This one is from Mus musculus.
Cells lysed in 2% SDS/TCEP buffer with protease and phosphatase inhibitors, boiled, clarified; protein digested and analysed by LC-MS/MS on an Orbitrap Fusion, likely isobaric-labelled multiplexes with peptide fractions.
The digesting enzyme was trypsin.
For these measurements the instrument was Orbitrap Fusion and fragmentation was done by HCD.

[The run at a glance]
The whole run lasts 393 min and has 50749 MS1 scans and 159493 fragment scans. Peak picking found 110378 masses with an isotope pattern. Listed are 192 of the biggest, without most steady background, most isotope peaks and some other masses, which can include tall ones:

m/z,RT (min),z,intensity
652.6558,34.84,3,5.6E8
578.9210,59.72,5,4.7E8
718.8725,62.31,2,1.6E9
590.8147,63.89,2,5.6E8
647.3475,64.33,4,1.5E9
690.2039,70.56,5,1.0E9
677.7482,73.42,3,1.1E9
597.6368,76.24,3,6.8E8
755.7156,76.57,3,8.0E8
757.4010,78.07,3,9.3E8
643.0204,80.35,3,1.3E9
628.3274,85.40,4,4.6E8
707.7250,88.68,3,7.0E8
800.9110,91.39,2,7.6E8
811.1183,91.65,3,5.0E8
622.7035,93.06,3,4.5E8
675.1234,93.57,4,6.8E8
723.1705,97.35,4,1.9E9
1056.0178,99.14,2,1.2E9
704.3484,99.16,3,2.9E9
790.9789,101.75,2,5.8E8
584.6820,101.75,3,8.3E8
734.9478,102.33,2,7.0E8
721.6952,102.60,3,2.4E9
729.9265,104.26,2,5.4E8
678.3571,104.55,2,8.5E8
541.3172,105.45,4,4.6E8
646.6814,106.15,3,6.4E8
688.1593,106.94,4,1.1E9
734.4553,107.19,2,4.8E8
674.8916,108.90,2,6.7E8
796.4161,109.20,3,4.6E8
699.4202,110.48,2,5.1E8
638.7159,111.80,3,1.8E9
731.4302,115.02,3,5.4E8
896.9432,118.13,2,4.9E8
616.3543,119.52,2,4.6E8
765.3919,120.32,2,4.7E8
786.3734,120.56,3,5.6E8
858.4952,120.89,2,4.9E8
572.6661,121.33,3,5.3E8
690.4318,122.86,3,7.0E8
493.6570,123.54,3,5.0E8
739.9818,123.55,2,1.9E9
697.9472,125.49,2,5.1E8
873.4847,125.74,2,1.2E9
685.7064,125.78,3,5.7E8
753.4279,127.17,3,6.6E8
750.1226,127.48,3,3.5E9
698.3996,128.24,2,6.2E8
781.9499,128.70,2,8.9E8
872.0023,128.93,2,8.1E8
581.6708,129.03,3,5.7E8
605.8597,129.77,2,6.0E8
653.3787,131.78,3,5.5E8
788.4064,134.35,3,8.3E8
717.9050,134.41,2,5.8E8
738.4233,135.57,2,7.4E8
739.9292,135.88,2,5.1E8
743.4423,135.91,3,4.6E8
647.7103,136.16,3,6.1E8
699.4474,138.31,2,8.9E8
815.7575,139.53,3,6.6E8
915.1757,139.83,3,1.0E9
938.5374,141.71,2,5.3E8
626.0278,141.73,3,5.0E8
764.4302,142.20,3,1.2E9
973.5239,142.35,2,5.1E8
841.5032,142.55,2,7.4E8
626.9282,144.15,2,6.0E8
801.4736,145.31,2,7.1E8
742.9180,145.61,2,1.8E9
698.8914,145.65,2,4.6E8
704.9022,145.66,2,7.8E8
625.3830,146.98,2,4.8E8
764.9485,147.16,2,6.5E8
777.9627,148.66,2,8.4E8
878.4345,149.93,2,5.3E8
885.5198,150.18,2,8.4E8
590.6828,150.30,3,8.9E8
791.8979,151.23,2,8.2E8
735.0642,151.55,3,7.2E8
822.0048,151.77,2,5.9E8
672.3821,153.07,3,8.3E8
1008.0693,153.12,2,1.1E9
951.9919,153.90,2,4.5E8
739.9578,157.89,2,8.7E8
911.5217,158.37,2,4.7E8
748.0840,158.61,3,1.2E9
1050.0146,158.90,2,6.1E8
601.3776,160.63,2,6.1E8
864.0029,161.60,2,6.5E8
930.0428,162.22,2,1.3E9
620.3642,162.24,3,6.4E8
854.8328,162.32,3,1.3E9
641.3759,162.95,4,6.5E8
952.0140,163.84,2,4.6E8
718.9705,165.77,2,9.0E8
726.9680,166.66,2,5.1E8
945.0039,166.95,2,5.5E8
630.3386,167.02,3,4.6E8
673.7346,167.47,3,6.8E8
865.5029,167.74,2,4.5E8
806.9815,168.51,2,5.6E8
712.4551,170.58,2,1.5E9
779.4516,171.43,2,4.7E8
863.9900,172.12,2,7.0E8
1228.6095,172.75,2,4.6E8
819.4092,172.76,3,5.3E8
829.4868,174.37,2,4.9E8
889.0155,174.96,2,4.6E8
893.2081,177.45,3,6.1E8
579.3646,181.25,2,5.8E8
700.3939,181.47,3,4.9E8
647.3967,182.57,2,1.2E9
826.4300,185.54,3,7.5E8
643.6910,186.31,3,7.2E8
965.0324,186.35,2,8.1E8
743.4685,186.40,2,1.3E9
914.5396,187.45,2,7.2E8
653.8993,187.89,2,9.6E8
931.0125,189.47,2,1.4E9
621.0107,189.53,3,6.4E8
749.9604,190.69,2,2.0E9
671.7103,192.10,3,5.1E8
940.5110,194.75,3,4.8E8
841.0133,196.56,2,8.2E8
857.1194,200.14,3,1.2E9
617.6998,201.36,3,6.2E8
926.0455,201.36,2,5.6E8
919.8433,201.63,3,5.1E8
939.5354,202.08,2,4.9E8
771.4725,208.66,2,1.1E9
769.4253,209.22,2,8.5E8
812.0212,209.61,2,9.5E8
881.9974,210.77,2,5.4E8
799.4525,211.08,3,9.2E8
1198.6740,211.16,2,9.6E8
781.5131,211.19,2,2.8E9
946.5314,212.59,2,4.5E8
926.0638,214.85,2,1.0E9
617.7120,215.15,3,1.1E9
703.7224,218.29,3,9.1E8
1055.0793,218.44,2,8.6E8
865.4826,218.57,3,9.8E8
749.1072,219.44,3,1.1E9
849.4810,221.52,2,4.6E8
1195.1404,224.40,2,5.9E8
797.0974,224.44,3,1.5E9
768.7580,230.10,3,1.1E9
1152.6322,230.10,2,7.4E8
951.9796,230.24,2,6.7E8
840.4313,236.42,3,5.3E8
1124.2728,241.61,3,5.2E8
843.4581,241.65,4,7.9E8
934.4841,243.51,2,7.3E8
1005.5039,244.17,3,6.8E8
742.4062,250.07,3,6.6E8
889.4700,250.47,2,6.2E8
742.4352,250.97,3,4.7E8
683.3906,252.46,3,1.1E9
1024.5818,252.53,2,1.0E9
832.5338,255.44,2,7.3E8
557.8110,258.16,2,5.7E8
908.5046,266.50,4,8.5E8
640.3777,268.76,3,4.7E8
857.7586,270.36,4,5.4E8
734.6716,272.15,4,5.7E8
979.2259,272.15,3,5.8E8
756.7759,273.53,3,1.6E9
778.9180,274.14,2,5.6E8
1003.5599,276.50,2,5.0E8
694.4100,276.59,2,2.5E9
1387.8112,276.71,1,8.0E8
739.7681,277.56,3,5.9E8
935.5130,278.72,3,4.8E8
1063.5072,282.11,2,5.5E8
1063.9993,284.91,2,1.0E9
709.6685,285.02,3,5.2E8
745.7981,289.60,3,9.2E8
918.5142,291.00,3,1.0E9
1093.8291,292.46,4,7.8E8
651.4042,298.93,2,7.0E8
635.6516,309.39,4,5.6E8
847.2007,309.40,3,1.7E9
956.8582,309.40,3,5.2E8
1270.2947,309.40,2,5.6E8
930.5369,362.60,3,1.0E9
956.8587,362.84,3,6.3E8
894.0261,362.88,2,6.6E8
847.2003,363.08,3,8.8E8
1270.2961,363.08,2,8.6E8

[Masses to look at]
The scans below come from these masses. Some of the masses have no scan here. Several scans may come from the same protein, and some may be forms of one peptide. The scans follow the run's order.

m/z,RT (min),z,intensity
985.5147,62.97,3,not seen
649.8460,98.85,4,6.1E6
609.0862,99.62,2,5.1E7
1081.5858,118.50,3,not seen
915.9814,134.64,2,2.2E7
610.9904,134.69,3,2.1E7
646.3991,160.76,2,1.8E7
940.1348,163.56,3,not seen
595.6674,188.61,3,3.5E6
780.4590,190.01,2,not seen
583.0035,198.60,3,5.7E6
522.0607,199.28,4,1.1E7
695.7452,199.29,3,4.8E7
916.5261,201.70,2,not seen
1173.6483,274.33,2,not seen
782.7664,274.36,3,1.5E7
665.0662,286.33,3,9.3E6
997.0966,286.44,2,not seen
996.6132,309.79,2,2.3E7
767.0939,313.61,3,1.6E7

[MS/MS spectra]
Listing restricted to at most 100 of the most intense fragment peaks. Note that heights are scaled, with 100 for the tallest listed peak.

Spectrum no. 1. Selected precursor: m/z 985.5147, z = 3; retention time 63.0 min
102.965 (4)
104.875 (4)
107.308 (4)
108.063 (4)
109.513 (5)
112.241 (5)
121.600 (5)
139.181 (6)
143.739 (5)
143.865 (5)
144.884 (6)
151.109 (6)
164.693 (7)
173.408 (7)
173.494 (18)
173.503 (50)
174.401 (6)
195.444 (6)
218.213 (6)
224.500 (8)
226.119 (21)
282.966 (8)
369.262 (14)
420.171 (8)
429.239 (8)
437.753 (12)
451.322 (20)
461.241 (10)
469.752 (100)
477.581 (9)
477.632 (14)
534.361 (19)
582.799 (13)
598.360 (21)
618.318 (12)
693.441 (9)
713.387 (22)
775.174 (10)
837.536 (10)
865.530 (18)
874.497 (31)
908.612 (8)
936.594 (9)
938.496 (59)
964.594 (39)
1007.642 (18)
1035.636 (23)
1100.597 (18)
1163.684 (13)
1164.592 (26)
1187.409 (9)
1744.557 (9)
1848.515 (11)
Best match: VLRPQVTAVAQQNQGEAPEPQDM(+15.99)K(+304.21), 0.99
Fragment annotation: 451.322 -> y1 +K(+304.21) | 598.360 -> y2 +M(+15.99) | 713.387 -> y3 +D | 938.496 -> y5 +PQ | 469.752 -> y5++ | 1164.592 -> y7 +PE | 582.799 -> y7++ | 618.318 -> y8++ +A | 369.262 -> b3 +VLR | 693.441 -> b6 +PQV | 865.530 -> b8 +TA | 964.594 -> b9 +V | 1035.636 -> b10 +A | 1163.684 -> b11 +Q | 534.361 -> y2-CH4SO | 874.497 -> y5-CH4SO | 437.753 -> y5-CH4SO++ | 461.241 -> y5-NH3++ | 1100.597 -> y7-CH4SO | 837.536 -> a8 | 1007.642 -> a10 | 226.119 -> PQ internal

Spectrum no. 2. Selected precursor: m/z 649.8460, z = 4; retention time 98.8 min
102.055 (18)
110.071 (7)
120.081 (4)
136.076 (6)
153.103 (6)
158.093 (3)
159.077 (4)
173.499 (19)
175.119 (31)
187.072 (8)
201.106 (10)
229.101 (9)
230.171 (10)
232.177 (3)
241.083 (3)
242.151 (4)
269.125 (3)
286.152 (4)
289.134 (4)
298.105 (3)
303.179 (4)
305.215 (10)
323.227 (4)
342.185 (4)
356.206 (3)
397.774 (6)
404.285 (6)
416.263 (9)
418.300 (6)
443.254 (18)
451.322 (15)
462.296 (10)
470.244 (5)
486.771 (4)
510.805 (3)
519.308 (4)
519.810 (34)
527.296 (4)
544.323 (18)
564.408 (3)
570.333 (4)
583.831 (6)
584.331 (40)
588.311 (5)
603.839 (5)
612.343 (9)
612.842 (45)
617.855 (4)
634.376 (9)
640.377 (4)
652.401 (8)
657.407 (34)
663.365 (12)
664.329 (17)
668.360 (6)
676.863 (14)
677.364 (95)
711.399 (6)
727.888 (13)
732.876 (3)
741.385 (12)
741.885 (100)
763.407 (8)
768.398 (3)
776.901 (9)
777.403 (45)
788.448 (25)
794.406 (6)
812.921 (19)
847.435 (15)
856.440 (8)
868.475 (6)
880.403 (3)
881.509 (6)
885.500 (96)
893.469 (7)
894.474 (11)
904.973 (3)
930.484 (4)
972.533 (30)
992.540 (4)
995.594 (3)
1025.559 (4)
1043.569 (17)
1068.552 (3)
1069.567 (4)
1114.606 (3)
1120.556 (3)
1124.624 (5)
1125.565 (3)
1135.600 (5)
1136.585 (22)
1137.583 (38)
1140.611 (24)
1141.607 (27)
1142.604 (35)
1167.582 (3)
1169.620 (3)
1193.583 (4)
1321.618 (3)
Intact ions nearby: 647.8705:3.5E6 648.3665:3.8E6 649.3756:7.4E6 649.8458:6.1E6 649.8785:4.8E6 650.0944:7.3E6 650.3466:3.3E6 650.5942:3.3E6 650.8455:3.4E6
Best match: (+304.21)-GK(+304.21)EDEGEEAASPMLQIQR, 0.99
Fragment annotation: 175.119 -> y1 +R | 303.179 -> y2 +Q | 416.263 -> y3 +I | 544.323 -> y4 +Q | 657.407 -> y5 +L | 788.448 -> y6 +M | 885.500 -> y7 +P | 443.254 -> y7++ | 972.533 -> y8 +S | 486.771 -> y8++ | 1043.569 -> y9 +A | 1114.606 -> y10 +A | 397.774 -> b2++ +(+304.21)-GK(+304.21) | 462.296 -> b3++ +E | 519.810 -> b4++ +D | 584.331 -> b5++ +E | 612.842 -> b6++ +G | 677.364 -> b7++ +E | 741.885 -> b8++ +E | 777.403 -> b9++ +A | 812.921 -> b10++ +A | 856.440 -> b11++ +S | 904.973 -> b12++ +P | 158.093 -> y1-NH3 | 286.152 -> y2-NH3 | 527.296 -> y4-NH3 | 640.377 -> y5-NH3 | 868.475 -> y7-NH3 | 1025.559 -> y9-H2O | 510.805 -> b4-H2O++ | 603.839 -> b6-H2O++ | 668.360 -> b7-H2O++ | 732.876 -> b8-H2O++ | 768.398 -> b9-H2O++ | 847.435 -> b11-H2O++ | 159.077 -> AS internal | 187.072 -> EG internal | 201.106 -> PM-CO internal | 229.101 -> PM internal | 242.151 -> LQ internal | 342.185 -> PML internal | 470.244 -> PMLQ internal | 102.055 -> E immonium | 305.215 -> intact tag
Likely co-fragmented peptide: (+304.21)-LTDC(+57.02)VVMR, 2+, precursor 649.35. Ions: 634.376 -> b3 | 664.329 -> y5 | 794.406 -> b4 | 880.403 -> y7 | 893.469 -> b5 | 992.540 -> b6

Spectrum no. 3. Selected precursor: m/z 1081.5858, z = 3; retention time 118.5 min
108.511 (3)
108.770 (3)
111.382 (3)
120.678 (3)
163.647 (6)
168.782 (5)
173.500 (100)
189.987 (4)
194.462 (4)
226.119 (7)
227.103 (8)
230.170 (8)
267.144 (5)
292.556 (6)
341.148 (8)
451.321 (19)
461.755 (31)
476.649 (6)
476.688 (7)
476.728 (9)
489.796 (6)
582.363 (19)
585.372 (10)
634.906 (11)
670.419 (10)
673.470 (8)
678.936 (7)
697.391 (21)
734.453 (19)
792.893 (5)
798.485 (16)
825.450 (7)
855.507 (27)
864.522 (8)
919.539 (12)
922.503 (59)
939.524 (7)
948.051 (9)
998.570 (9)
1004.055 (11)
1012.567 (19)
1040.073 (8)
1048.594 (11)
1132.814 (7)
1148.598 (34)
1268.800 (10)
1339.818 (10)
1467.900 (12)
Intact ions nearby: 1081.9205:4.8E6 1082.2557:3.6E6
Best match: (+304.21)-VLRPQVTAVAQQNQGEAPEPQDMK(+304.21), 0.99
Fragment annotation: 451.321 -> y1 +K(+304.21) | 582.363 -> y2 +M | 697.391 -> y3 +D | 825.450 -> y4 +Q | 922.503 -> y5 +P | 461.755 -> y5++ | 1148.598 -> y7 +PE | 673.470 -> b3 +(+304.21)-VLR | 585.372 -> b8++ | 1268.800 -> b9 +V | 634.906 -> b9++ | 670.419 -> b10++ +A | 1467.900 -> b11 +Q | 734.453 -> b11++ | 798.485 -> b12++ +Q | 855.507 -> b13++ +N | 919.539 -> b14++ +Q | 948.051 -> b15++ +G | 1012.567 -> b16++ +E | 939.524 -> b15-NH3++ | 1004.055 -> b16-NH3++ | 226.119 -> PQ internal | 227.103 -> PE internal | 341.148 -> PQD internal

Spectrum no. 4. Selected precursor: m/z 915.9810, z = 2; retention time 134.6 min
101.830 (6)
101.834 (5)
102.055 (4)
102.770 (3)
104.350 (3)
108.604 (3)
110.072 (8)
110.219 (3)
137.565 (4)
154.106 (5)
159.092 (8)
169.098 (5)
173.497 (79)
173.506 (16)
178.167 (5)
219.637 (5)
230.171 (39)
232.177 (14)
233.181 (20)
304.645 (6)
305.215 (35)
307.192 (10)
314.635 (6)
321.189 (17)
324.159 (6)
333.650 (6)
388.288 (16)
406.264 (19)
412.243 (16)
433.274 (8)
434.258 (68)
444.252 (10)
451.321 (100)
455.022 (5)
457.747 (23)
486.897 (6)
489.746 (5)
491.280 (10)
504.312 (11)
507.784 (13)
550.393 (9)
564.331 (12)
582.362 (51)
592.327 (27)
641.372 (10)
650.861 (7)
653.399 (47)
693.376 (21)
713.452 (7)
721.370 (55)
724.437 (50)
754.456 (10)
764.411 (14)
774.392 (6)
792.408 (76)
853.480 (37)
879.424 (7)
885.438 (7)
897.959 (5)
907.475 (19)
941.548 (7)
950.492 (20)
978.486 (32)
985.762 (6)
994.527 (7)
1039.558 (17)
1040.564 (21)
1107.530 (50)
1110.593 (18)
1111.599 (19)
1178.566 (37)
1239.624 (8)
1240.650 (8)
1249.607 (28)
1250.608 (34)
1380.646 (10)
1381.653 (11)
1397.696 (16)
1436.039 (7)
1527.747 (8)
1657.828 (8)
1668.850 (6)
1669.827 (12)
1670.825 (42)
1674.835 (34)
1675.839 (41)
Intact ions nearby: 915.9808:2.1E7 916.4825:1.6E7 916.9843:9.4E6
Best match: (+304.21)-EGTEAWEAAMK(+304.21), 0.99
Fragment annotation: 451.321 -> y1 +K(+304.21) | 582.362 -> y2 +M | 653.399 -> y3 +A | 724.437 -> y4 +A | 853.480 -> y5 +E | 1039.558 -> y6 +W | 1110.593 -> y7 +A | 1397.696 -> y10 +GTE | 434.258 -> b1 +(+304.21)-E | 491.280 -> b2 +G | 592.327 -> b3 +T | 721.370 -> b4 +E | 792.408 -> b5 +A | 978.486 -> b6 +W | 1107.530 -> b7 +E | 1178.566 -> b8 +A | 1249.607 -> b9 +A | 1380.646 -> b10 +M | 774.392 -> b5-H2O | 406.264 -> a1 | 564.331 -> a3 | 693.376 -> a4 | 764.411 -> a5 | 950.492 -> a6 | 907.475 -> parent-NH3++ | 102.055 -> E immonium | 159.092 -> W immonium | 305.215 -> intact tag | 1040.564 -> y6 isotope | 1111.599 -> y7 isotope | 1250.608 -> b9 isotope | 1381.653 -> b10 isotope

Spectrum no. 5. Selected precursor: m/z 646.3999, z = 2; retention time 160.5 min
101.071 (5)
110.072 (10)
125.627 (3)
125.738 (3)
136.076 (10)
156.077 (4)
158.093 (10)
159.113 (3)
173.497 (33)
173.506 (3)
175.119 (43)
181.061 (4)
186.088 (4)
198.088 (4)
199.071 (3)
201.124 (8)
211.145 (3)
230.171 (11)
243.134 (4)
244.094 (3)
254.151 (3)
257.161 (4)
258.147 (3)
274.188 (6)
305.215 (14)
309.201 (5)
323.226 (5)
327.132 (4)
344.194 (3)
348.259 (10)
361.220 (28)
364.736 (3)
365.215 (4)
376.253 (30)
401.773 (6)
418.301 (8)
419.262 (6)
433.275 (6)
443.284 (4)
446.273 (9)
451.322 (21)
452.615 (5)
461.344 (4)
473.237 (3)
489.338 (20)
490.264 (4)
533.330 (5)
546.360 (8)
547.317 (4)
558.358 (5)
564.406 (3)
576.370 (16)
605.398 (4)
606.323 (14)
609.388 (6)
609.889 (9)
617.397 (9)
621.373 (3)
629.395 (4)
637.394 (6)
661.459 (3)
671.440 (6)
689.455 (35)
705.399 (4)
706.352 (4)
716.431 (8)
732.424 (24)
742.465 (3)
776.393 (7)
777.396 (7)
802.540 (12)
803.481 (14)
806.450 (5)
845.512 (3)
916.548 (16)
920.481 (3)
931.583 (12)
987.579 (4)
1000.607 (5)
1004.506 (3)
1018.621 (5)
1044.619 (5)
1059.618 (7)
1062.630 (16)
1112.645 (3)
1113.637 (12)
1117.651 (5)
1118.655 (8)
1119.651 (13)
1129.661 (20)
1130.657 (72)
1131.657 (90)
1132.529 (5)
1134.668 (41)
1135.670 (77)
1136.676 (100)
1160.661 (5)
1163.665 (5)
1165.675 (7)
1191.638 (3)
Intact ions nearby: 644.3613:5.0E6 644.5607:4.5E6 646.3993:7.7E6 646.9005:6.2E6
Best match: (+304.21)-AISLIESVR, 0.99
Fragment annotation: 175.119 -> y1 +R | 274.188 -> y2 +V | 361.220 -> y3 +S | 490.264 -> y4 +E | 716.431 -> y6 +LI | 916.548 -> y8 +IS | 376.253 -> b1 +(+304.21)-A | 489.338 -> b2 +I | 576.370 -> b3 +S | 689.455 -> b4 +L | 802.540 -> b5 +I | 931.583 -> b6 +E | 1018.621 -> b7 +S | 158.093 -> y1-NH3 | 257.161 -> y2-NH3 | 344.194 -> y3-NH3 | 473.237 -> y4-NH3 | 558.358 -> b3-H2O | 671.440 -> b4-H2O | 1000.607 -> b7-H2O | 348.259 -> a1 | 461.344 -> a2 | 661.459 -> a4 | 637.394 -> parent-H2O++ | 305.215 -> intact tag

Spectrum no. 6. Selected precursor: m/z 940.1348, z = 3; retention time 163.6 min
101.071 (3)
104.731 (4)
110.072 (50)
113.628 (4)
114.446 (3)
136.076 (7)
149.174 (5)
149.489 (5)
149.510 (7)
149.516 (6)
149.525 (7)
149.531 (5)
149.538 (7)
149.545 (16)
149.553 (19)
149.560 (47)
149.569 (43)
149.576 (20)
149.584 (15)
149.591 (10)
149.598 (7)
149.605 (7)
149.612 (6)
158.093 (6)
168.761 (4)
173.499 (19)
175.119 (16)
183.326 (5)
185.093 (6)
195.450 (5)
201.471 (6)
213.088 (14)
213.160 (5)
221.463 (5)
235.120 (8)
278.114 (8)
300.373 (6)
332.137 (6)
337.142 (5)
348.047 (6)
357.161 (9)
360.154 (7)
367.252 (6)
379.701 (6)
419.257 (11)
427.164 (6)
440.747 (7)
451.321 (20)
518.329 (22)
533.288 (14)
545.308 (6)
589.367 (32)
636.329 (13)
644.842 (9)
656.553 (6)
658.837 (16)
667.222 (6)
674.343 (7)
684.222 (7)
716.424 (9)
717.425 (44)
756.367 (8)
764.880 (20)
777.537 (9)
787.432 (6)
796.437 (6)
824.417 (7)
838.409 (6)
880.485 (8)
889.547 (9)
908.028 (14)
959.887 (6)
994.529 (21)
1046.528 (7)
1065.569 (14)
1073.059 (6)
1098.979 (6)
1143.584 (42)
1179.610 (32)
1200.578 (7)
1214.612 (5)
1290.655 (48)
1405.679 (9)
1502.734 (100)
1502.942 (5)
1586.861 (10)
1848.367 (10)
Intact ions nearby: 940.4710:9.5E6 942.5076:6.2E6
Best match: (+304.21)-NVAQYNANHPDFPMQIEQLER, 0.99
Fragment annotation: 175.119 -> y1 +R | 545.308 -> y4 +QLE | 674.343 -> y5 +E | 787.432 -> y6 +I | 1046.528 -> y8 +MQ | 1143.584 -> y9 +P | 1290.655 -> y10 +F | 1405.679 -> y11 +D | 1502.734 -> y12 +P | 1200.578 -> y20++ | 419.257 -> b1 +(+304.21)-N | 518.329 -> b2 +V | 589.367 -> b3 +A | 717.425 -> b4 +Q | 880.485 -> b5 +Y | 994.529 -> b6 +N | 1065.569 -> b7 +A | 1179.610 -> b8 +N | 658.837 -> b9++ +H | 764.880 -> b11++ +PD | 838.409 -> b12++ +F | 158.093 -> y1-NH3 | 756.367 -> b11-NH3++ | 185.093 -> PD-CO internal | 213.088 -> PD internal | 235.120 -> HP internal | 278.114 -> YN internal | 357.161 -> PMQ internal | 360.154 -> PDF internal | 101.071 -> Q immonium | 110.072 -> H immonium | 136.076 -> Y immonium

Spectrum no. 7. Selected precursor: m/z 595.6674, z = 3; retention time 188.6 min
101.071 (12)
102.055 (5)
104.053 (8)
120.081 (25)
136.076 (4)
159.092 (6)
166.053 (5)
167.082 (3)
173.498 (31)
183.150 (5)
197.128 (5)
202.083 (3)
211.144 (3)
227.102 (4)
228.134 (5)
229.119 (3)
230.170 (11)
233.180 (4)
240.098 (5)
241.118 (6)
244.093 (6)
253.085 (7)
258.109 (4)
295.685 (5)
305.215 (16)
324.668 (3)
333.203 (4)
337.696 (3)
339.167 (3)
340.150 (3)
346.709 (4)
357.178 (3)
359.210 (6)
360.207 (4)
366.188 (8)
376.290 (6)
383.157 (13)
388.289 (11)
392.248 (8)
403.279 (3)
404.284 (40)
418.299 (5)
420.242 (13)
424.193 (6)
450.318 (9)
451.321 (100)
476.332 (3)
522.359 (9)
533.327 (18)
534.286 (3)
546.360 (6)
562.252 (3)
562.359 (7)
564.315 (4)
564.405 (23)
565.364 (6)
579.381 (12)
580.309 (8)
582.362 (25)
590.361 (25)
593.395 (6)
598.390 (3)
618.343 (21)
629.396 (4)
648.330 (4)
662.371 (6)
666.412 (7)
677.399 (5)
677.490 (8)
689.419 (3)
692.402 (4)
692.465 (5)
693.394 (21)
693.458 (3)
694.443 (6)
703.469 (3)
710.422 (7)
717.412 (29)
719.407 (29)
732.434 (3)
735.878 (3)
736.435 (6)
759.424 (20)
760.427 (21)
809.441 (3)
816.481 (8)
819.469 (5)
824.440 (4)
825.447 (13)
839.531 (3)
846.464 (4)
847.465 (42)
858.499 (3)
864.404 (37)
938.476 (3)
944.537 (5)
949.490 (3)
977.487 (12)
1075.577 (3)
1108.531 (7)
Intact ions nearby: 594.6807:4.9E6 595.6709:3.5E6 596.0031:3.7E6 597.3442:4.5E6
Best match: (+304.21)-VWEQIDQMK(+304.21), 0.99
Fragment annotation: 451.321 -> y1 +K(+304.21) | 582.362 -> y2 +M | 710.422 -> y3 +Q | 825.447 -> y4 +D | 404.284 -> b1 +(+304.21)-V | 590.361 -> b2 +W | 719.407 -> b3 +E | 847.465 -> b4 +Q | 1075.577 -> b6 +ID | 693.394 -> y3-NH3 | 376.290 -> a1 | 819.469 -> a4 | 357.178 -> QID internal | 101.071 -> Q immonium | 102.055 -> E immonium | 104.053 -> M immonium | 159.092 -> W immonium | 305.215 -> intact tag

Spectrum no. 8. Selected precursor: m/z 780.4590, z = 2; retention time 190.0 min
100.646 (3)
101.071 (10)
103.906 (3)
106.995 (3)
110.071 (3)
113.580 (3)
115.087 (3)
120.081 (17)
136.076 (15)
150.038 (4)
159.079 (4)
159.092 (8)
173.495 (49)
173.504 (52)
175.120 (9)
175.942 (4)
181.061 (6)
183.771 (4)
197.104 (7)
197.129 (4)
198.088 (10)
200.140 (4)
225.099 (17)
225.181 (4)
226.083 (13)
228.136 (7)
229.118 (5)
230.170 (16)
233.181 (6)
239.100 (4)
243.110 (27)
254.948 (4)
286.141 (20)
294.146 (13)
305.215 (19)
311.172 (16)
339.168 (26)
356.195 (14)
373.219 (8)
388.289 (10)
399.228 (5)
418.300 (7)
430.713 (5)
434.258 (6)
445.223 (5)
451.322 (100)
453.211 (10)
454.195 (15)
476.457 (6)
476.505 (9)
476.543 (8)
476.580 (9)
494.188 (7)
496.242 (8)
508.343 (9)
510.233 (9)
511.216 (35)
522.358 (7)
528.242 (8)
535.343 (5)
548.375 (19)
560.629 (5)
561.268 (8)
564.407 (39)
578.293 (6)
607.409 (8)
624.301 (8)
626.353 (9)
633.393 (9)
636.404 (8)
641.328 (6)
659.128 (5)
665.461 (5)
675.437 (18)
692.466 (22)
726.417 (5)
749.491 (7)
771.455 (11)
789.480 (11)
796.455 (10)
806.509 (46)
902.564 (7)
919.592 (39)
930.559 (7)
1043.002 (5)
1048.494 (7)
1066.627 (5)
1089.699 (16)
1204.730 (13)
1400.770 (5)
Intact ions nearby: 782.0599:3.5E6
Best match: QNLDGLLNQLK(+304.21), 0.99
Fragment annotation: 451.322 -> y1 +K(+304.21) | 564.407 -> y2 +L | 692.466 -> y3 +Q | 806.509 -> y4 +N | 919.592 -> y5 +L | 1089.699 -> y7 +GL | 1204.730 -> y8 +D | 243.110 -> b2 +QN | 356.195 -> b3 +L | 528.242 -> b5 +DG | 641.328 -> b6 +L | 675.437 -> y3-NH3 | 789.480 -> y4-NH3 | 902.564 -> y5-NH3 | 225.099 -> b2-H2O | 226.083 -> b2-NH3 | 339.168 -> b3-NH3 | 453.211 -> b4-H2O | 454.195 -> b4-NH3 | 510.233 -> b5-H2O | 511.216 -> b5-NH3 | 624.301 -> b6-NH3 | 101.071 -> a1 | 771.455 -> parent-H2O++ | 200.140 -> NL-CO internal | 228.136 -> NL internal | 229.118 -> LD internal | 286.141 -> LDG internal | 399.228 -> LDGL internal | 305.215 -> intact tag

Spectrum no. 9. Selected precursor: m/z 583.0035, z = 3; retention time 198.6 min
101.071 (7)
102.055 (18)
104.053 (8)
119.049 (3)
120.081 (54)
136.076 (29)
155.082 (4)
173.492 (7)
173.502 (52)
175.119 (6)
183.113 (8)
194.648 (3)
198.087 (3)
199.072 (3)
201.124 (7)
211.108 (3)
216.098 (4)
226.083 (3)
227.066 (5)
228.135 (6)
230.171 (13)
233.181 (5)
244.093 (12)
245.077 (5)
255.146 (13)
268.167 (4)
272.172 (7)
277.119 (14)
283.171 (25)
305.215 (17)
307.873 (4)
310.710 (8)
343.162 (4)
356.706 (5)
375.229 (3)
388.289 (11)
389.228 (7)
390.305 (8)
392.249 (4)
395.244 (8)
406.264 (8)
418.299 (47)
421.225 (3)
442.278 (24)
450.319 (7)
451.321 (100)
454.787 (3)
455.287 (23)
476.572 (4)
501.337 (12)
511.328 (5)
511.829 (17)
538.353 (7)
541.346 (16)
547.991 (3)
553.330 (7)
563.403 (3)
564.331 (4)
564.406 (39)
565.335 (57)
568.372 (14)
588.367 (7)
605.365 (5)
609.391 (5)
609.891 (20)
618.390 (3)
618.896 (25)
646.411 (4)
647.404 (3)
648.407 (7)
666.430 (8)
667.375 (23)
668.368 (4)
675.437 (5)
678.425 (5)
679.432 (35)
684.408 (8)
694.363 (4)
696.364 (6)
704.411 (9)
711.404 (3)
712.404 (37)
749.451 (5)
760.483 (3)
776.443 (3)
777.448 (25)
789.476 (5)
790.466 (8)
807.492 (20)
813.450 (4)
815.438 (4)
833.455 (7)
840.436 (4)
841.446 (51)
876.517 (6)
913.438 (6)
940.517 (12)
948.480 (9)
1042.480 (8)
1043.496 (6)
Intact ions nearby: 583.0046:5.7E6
Best match: (+304.21)-IM(+15.99)FEVQDLK(+304.21), 0.99
Fragment annotation: 451.321 -> y1 +K(+304.21) | 564.406 -> y2 +L | 679.432 -> y3 +D | 807.492 -> y4 +Q | 418.299 -> b1 +(+304.21)-I | 565.335 -> b2 +M(+15.99) | 712.404 -> b3 +F | 841.446 -> b4 +E | 940.517 -> b5 +V | 789.476 -> y4-H2O | 790.466 -> y4-NH3 | 395.244 -> y4-H2O++ | 501.337 -> b2-CH4SO | 648.407 -> b3-CH4SO | 777.448 -> b4-CH4SO | 876.517 -> b5-CH4SO | 390.305 -> a1 | 684.408 -> a3 | 813.450 -> a4 | 216.098 -> QD-CO internal | 228.135 -> VQ internal | 244.093 -> QD internal | 277.119 -> FE internal | 343.162 -> VQD internal | 101.071 -> Q immonium | 102.055 -> E immonium | 104.053 -> M immonium | 120.081 -> F immonium | 305.215 -> intact tag

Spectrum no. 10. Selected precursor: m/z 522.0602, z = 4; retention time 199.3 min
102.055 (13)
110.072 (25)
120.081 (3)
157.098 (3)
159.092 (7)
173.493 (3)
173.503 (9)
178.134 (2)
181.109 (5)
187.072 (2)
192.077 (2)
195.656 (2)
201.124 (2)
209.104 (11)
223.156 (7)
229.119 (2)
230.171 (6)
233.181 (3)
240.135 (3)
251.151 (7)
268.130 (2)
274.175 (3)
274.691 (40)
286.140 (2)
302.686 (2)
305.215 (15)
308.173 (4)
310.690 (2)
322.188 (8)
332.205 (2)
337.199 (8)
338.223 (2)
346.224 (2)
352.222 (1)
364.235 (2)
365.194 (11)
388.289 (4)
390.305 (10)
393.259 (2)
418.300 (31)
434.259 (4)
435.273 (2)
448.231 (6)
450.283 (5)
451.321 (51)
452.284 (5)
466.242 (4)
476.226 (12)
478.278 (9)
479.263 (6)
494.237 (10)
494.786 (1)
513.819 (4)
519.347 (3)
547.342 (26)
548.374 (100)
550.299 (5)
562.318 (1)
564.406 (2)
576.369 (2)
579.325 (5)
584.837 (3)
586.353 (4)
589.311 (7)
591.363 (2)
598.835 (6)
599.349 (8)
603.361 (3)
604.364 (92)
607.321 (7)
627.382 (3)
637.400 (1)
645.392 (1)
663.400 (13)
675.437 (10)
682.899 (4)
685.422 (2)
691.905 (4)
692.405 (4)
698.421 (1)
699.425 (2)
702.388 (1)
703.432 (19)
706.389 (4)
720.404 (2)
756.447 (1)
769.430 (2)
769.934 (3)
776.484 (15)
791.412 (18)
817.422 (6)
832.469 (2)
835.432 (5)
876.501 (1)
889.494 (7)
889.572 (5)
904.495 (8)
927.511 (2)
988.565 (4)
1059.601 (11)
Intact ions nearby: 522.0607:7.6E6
Best match: (+304.21)-LEGVEGVAHIIDPK(+304.21), 0.99
Fragment annotation: 451.321 -> y1 +K(+304.21) | 548.374 -> y2 +P | 274.691 -> y2++ | 663.400 -> y3 +D | 332.205 -> y3++ | 776.484 -> y4 +I | 889.572 -> y5 +I | 513.819 -> y6++ +H | 627.382 -> y9++ +GVA | 691.905 -> y10++ +E | 418.300 -> b1 +(+304.21)-L | 547.342 -> b2 +E | 604.364 -> b3 +G | 703.432 -> b4 +V | 832.469 -> b5 +E | 889.494 -> b6 +G | 988.565 -> b7 +V | 1059.601 -> b8 +A | 598.835 -> b9++ +H | 769.430 -> b12++ +IID | 645.392 -> y3-H2O | 682.899 -> y10-H2O++ | 586.353 -> b3-H2O | 685.422 -> b4-H2O | 390.305 -> a1 | 519.347 -> a2 | 576.369 -> a3 | 675.437 -> a4 | 157.098 -> GV internal | 181.109 -> AH-CO internal | 187.072 -> EG internal | 201.124 -> VE-CO internal | 209.104 -> AH internal | 223.156 -> HI-CO internal | 229.119 -> VE internal | 251.151 -> HI internal | 268.130 -> EGV-H2O internal | 286.140 -> EGV internal | 308.173 -> VAH internal | 322.188 -> AHI internal | 364.235 -> HII internal | 365.194 -> GVAH internal | 435.273 -> AHII internal | 479.263 -> HIID internal | 102.055 -> E immonium | 110.072 -> H immonium | 305.215 -> intact tag | 692.405 -> y10++ isotope | 769.934 -> b12++ isotope

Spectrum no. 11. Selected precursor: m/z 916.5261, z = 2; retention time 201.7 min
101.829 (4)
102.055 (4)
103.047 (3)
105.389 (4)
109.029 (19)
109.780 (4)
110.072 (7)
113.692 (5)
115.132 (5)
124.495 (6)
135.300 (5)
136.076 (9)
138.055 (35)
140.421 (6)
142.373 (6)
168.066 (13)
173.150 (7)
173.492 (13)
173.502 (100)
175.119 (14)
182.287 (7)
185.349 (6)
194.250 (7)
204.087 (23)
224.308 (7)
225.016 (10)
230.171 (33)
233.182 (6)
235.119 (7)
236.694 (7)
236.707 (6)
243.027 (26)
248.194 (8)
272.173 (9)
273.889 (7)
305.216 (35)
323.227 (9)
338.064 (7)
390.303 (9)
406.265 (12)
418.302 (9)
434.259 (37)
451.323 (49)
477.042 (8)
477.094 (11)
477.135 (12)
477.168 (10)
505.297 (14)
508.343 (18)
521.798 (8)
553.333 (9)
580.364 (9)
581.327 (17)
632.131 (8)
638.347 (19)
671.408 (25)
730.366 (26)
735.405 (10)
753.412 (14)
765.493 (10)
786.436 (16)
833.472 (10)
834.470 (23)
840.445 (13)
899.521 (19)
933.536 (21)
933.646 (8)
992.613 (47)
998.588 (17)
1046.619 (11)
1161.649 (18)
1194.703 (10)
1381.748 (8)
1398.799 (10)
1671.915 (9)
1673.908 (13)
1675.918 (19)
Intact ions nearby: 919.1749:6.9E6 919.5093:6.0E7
Best match: (+304.21)-EFGPVVIDYGK(+304.21), 0.99
Fragment annotation: 451.323 -> y1 +K(+304.21) | 508.343 -> y2 +G | 671.408 -> y3 +Y | 786.436 -> y4 +D | 899.521 -> y5 +I | 998.588 -> y6 +V | 1194.703 -> y8 +PV | 1398.799 -> y10 +FG | 434.259 -> b1 +(+304.21)-E | 581.327 -> b2 +F | 638.347 -> b3 +G | 735.405 -> b4 +P | 834.470 -> b5 +V | 933.536 -> b6 +V | 1046.619 -> b7 +I | 1161.649 -> b8 +D | 1381.748 -> b10 +YG | 406.265 -> a1 | 553.333 -> a2 | 102.055 -> E immonium | 136.076 -> Y immonium | 305.216 -> intact tag

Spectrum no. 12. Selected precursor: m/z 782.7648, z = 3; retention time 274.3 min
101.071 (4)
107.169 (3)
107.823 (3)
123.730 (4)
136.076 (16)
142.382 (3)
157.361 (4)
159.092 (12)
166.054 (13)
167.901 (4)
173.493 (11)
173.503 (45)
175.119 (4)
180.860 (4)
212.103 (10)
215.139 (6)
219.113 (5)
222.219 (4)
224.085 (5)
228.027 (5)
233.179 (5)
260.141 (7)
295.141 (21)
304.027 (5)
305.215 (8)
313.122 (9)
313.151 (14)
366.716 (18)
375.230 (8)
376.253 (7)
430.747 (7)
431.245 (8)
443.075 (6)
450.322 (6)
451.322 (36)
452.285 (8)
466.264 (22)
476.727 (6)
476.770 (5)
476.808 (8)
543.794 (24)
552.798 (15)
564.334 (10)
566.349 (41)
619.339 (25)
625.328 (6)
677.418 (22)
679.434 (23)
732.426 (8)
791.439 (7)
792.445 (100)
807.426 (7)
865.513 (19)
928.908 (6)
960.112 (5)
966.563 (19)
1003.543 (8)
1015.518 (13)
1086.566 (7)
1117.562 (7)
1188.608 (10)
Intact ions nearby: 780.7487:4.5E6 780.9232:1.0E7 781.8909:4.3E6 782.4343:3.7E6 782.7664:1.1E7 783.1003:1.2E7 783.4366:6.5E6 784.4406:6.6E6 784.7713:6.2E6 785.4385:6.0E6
Best match: (+304.21)-ATSIDPNTYITWIDK(+304.21), 0.99
Fragment annotation: 451.322 -> y1 +K(+304.21) | 566.349 -> y2 +D | 679.434 -> y3 +I | 865.513 -> y4 +W | 966.563 -> y5 +T | 376.253 -> b1 +(+304.21)-A | 564.334 -> b3 +TS | 677.418 -> b4 +I | 792.445 -> b5 +D | 1003.543 -> b7 +PN | 212.103 -> PN internal | 215.139 -> IT internal | 295.141 -> PNT-H2O internal | 313.151 -> PNT internal | 136.076 -> Y immonium | 159.092 -> W immonium | 305.215 -> intact tag

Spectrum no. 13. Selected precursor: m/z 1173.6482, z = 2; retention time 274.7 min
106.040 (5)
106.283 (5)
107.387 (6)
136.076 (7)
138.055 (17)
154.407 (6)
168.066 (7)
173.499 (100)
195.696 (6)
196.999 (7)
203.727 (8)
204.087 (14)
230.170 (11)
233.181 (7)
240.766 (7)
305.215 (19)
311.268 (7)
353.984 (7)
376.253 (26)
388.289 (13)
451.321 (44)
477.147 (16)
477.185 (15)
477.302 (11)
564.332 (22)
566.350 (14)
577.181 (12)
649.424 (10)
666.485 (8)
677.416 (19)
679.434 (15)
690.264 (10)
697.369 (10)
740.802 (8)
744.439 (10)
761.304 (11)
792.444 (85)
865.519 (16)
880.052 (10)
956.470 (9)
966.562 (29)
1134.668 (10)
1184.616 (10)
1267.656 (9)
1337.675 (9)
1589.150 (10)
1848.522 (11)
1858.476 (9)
The same neutral mass as scan 12, in a different charge state and at about the same time. The peaks in common include that scan's b3, b4, b5, y1, y2, y3, y4 and y5.
Best match: (+304.21)-ATSIDPNTYITWIDK(+304.21), 0.99
Fragment annotation: 451.321 -> y1 +K(+304.21) | 566.350 -> y2 +D | 679.434 -> y3 +I | 865.519 -> y4 +W | 966.562 -> y5 +T | 376.253 -> b1 +(+304.21)-A | 477.302 -> b2 +T | 564.332 -> b3 +S | 677.416 -> b4 +I | 792.444 -> b5 +D | 1267.656 -> b9 | 649.424 -> a4 | 136.076 -> Y immonium | 305.215 -> intact tag

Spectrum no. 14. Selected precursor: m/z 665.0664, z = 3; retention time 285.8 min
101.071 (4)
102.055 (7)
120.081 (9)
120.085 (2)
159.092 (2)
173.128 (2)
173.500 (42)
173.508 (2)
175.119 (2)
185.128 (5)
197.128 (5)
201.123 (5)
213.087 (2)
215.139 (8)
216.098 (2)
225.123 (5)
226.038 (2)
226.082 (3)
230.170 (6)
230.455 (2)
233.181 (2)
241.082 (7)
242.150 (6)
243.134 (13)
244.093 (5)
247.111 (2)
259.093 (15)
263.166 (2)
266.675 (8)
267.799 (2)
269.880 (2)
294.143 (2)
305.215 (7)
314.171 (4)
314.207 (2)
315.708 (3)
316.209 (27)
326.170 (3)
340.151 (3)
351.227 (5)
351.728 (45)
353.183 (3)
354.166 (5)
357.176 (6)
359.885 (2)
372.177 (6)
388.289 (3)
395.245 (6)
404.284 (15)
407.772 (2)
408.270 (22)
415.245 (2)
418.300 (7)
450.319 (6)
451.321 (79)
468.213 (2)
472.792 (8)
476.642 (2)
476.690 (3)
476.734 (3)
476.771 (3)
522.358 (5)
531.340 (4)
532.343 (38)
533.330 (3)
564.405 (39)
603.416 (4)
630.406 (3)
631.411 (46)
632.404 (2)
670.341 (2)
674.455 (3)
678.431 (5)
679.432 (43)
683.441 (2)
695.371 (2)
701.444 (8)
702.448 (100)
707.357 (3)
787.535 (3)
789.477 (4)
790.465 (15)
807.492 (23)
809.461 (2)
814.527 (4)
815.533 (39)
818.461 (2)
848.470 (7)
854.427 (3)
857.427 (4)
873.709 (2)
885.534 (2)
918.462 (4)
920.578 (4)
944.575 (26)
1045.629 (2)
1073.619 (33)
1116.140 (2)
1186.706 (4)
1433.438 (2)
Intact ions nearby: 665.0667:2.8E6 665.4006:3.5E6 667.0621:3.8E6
Best match: (+304.21)-VQVALEELQDLK(+304.21), 0.99
Fragment annotation: 451.321 -> y1 +K(+304.21) | 564.405 -> y2 +L | 679.432 -> y3 +D | 807.492 -> y4 +Q | 920.578 -> y5 +L | 404.284 -> b1 +(+304.21)-V | 532.343 -> b2 +Q | 631.411 -> b3 +V | 702.448 -> b4 +A | 815.533 -> b5 +L | 944.575 -> b6 +E | 1073.619 -> b7 +E | 1186.706 -> b8 +L | 789.477 -> y4-H2O | 790.465 -> y4-NH3 | 395.245 -> y4-H2O++ | 603.416 -> a3 | 674.455 -> a4 | 787.535 -> a5 | 1045.629 -> a7 | 185.128 -> AL internal | 215.139 -> LE-CO internal | 216.098 -> QD-CO internal | 225.123 -> LE-H2O internal | 241.082 -> EE-H2O internal | 242.150 -> LQ internal | 243.134 -> LE internal | 244.093 -> QD internal | 259.093 -> EE internal | 314.171 -> ALE internal | 354.166 -> LEE-H2O internal | 357.176 -> LQD internal | 372.177 -> LEE internal | 101.071 -> Q immonium | 102.055 -> E immonium | 305.215 -> intact tag

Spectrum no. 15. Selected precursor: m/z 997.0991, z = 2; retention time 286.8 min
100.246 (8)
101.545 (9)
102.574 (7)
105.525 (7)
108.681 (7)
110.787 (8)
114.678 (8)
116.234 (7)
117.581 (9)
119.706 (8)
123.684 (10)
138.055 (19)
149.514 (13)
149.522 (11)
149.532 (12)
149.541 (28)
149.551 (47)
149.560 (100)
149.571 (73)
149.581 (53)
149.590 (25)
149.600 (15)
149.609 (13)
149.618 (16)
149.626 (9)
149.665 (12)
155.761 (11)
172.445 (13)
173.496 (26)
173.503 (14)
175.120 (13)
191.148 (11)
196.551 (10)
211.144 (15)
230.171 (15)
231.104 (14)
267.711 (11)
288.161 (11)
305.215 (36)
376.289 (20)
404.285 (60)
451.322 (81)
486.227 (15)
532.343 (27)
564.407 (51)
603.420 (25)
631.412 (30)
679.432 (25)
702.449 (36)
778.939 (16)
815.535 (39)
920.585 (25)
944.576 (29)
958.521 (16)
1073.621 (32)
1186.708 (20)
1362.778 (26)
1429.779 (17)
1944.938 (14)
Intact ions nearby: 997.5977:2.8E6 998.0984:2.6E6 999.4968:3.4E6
The same neutral mass as scan 14, at another charge. The peaks in common include that scan's b5, b6, b7, b8, y1, y2, y3 and y5.
Best match: (+304.21)-VQVALEELQDLK(+304.21), 0.99
Fragment annotation: 451.322 -> y1 +K(+304.21) | 564.407 -> y2 +L | 679.432 -> y3 +D | 920.585 -> y5 +LQ | 1362.778 -> y9 | 404.285 -> b1 +(+304.21)-V | 532.343 -> b2 +Q | 631.412 -> b3 +V | 702.449 -> b4 +A | 815.535 -> b5 +L | 944.576 -> b6 +E | 1073.621 -> b7 +E | 1186.708 -> b8 +L | 1429.779 -> b10 +QD | 376.289 -> a1 | 603.420 -> a3 | 305.215 -> intact tag

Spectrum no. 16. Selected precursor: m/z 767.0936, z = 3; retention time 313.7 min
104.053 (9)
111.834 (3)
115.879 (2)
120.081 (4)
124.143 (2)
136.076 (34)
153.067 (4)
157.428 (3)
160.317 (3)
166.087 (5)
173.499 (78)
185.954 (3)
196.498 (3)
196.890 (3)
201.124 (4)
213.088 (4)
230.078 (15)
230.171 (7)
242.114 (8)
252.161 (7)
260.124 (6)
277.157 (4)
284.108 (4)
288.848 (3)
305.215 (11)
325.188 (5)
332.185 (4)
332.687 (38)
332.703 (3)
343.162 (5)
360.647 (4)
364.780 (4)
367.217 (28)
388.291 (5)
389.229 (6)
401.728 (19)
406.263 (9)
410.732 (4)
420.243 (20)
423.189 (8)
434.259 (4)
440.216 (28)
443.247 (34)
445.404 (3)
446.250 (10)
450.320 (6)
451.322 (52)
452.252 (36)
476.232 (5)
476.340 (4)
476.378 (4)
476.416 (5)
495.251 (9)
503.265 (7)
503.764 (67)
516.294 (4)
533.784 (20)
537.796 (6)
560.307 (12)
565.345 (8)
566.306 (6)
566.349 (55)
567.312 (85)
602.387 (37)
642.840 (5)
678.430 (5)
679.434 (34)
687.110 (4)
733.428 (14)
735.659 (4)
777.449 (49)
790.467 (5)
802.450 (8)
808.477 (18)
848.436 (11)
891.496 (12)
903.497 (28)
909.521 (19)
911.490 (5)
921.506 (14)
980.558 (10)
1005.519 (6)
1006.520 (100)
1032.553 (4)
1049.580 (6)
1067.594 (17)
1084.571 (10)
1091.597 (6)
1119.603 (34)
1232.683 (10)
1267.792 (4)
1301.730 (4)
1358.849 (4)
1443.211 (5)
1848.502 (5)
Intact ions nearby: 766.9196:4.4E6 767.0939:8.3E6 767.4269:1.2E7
Best match: (+304.21)-DFPLNDLLSATELDK(+304.21), 0.99
Fragment annotation: 451.322 -> y1 +K(+304.21) | 566.349 -> y2 +D | 679.434 -> y3 +L | 808.477 -> y4 +E | 909.521 -> y5 +T | 980.558 -> y6 +A | 1067.594 -> y7 +S | 420.243 -> b1 +(+304.21)-D | 567.312 -> b2 +F | 777.449 -> b4 +PL | 891.496 -> b5 +N | 1006.520 -> b6 +D | 1119.603 -> b7 +L | 1232.683 -> b8 +L | 790.467 -> y4-H2O | 1049.580 -> y7-H2O | 201.124 -> LS internal | 230.078 -> ND internal | 242.114 -> SAT-H2O internal | 260.124 -> SAT internal | 325.188 -> PLN internal | 343.162 -> LND internal | 440.216 -> PLND internal | 120.081 -> F immonium | 305.215 -> intact tag

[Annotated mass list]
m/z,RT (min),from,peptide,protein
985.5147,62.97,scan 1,VLRPQVTAVAQQNQGEAPEPQDM(+15.99)K(+304.21),Dync1h1
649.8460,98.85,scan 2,(+304.21)-GK(+304.21)EDEGEEAASPMLQIQR,Dync1h1
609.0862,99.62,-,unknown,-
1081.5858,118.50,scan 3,(+304.21)-VLRPQVTAVAQQNQGEAPEPQDMK(+304.21),Dync1h1
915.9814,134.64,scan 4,(+304.21)-EGTEAWEAAMK(+304.21),Dync1h1
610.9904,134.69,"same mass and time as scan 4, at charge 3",(+304.21)-EGTEAWEAAMK(+304.21),Dync1h1
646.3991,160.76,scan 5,(+304.21)-AISLIESVR,Dync1h1
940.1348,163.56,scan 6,(+304.21)-NVAQYNANHPDFPMQIEQLER,Dync1h1
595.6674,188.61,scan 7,(+304.21)-VWEQIDQMK(+304.21),Dync1h1
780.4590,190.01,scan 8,QNLDGLLNQLK(+304.21),Dync1h1
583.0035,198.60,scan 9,(+304.21)-IM(+15.99)FEVQDLK(+304.21),Dync1h1
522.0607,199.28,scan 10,(+304.21)-LEGVEGVAHIIDPK(+304.21),Dync1h1
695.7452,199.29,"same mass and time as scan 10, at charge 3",(+304.21)-LEGVEGVAHIIDPK(+304.21),Dync1h1
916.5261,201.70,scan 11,(+304.21)-EFGPVVIDYGK(+304.21),Dync1h1
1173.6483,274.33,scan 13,(+304.21)-ATSIDPNTYITWIDK(+304.21),Dync1h1
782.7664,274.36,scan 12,(+304.21)-ATSIDPNTYITWIDK(+304.21),Dync1h1
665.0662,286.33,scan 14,(+304.21)-VQVALEELQDLK(+304.21),Dync1h1
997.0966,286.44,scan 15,(+304.21)-VQVALEELQDLK(+304.21),Dync1h1
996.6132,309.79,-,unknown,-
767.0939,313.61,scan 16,(+304.21)-DFPLNDLLSATELDK(+304.21),Dync1h1

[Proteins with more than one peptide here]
- Scans 1, 2, 3, 4, 5, 6, 7, 8, 9, 10, 11, 12, 13, 14, 15 and 16: 13 peptides of Cytoplasmic dynein 1 heavy chain 1 (Dync1h1, Q9JHU4). These scans cover residues 336-350, 481-504, 539-549, 776-784, 1099-1109, 1317-1328, 1337-1345, 1359-1369, 1728-1742, 2242-2255, 2339-2347, 2398-2415 and 2466-2486 of its 4644 residues.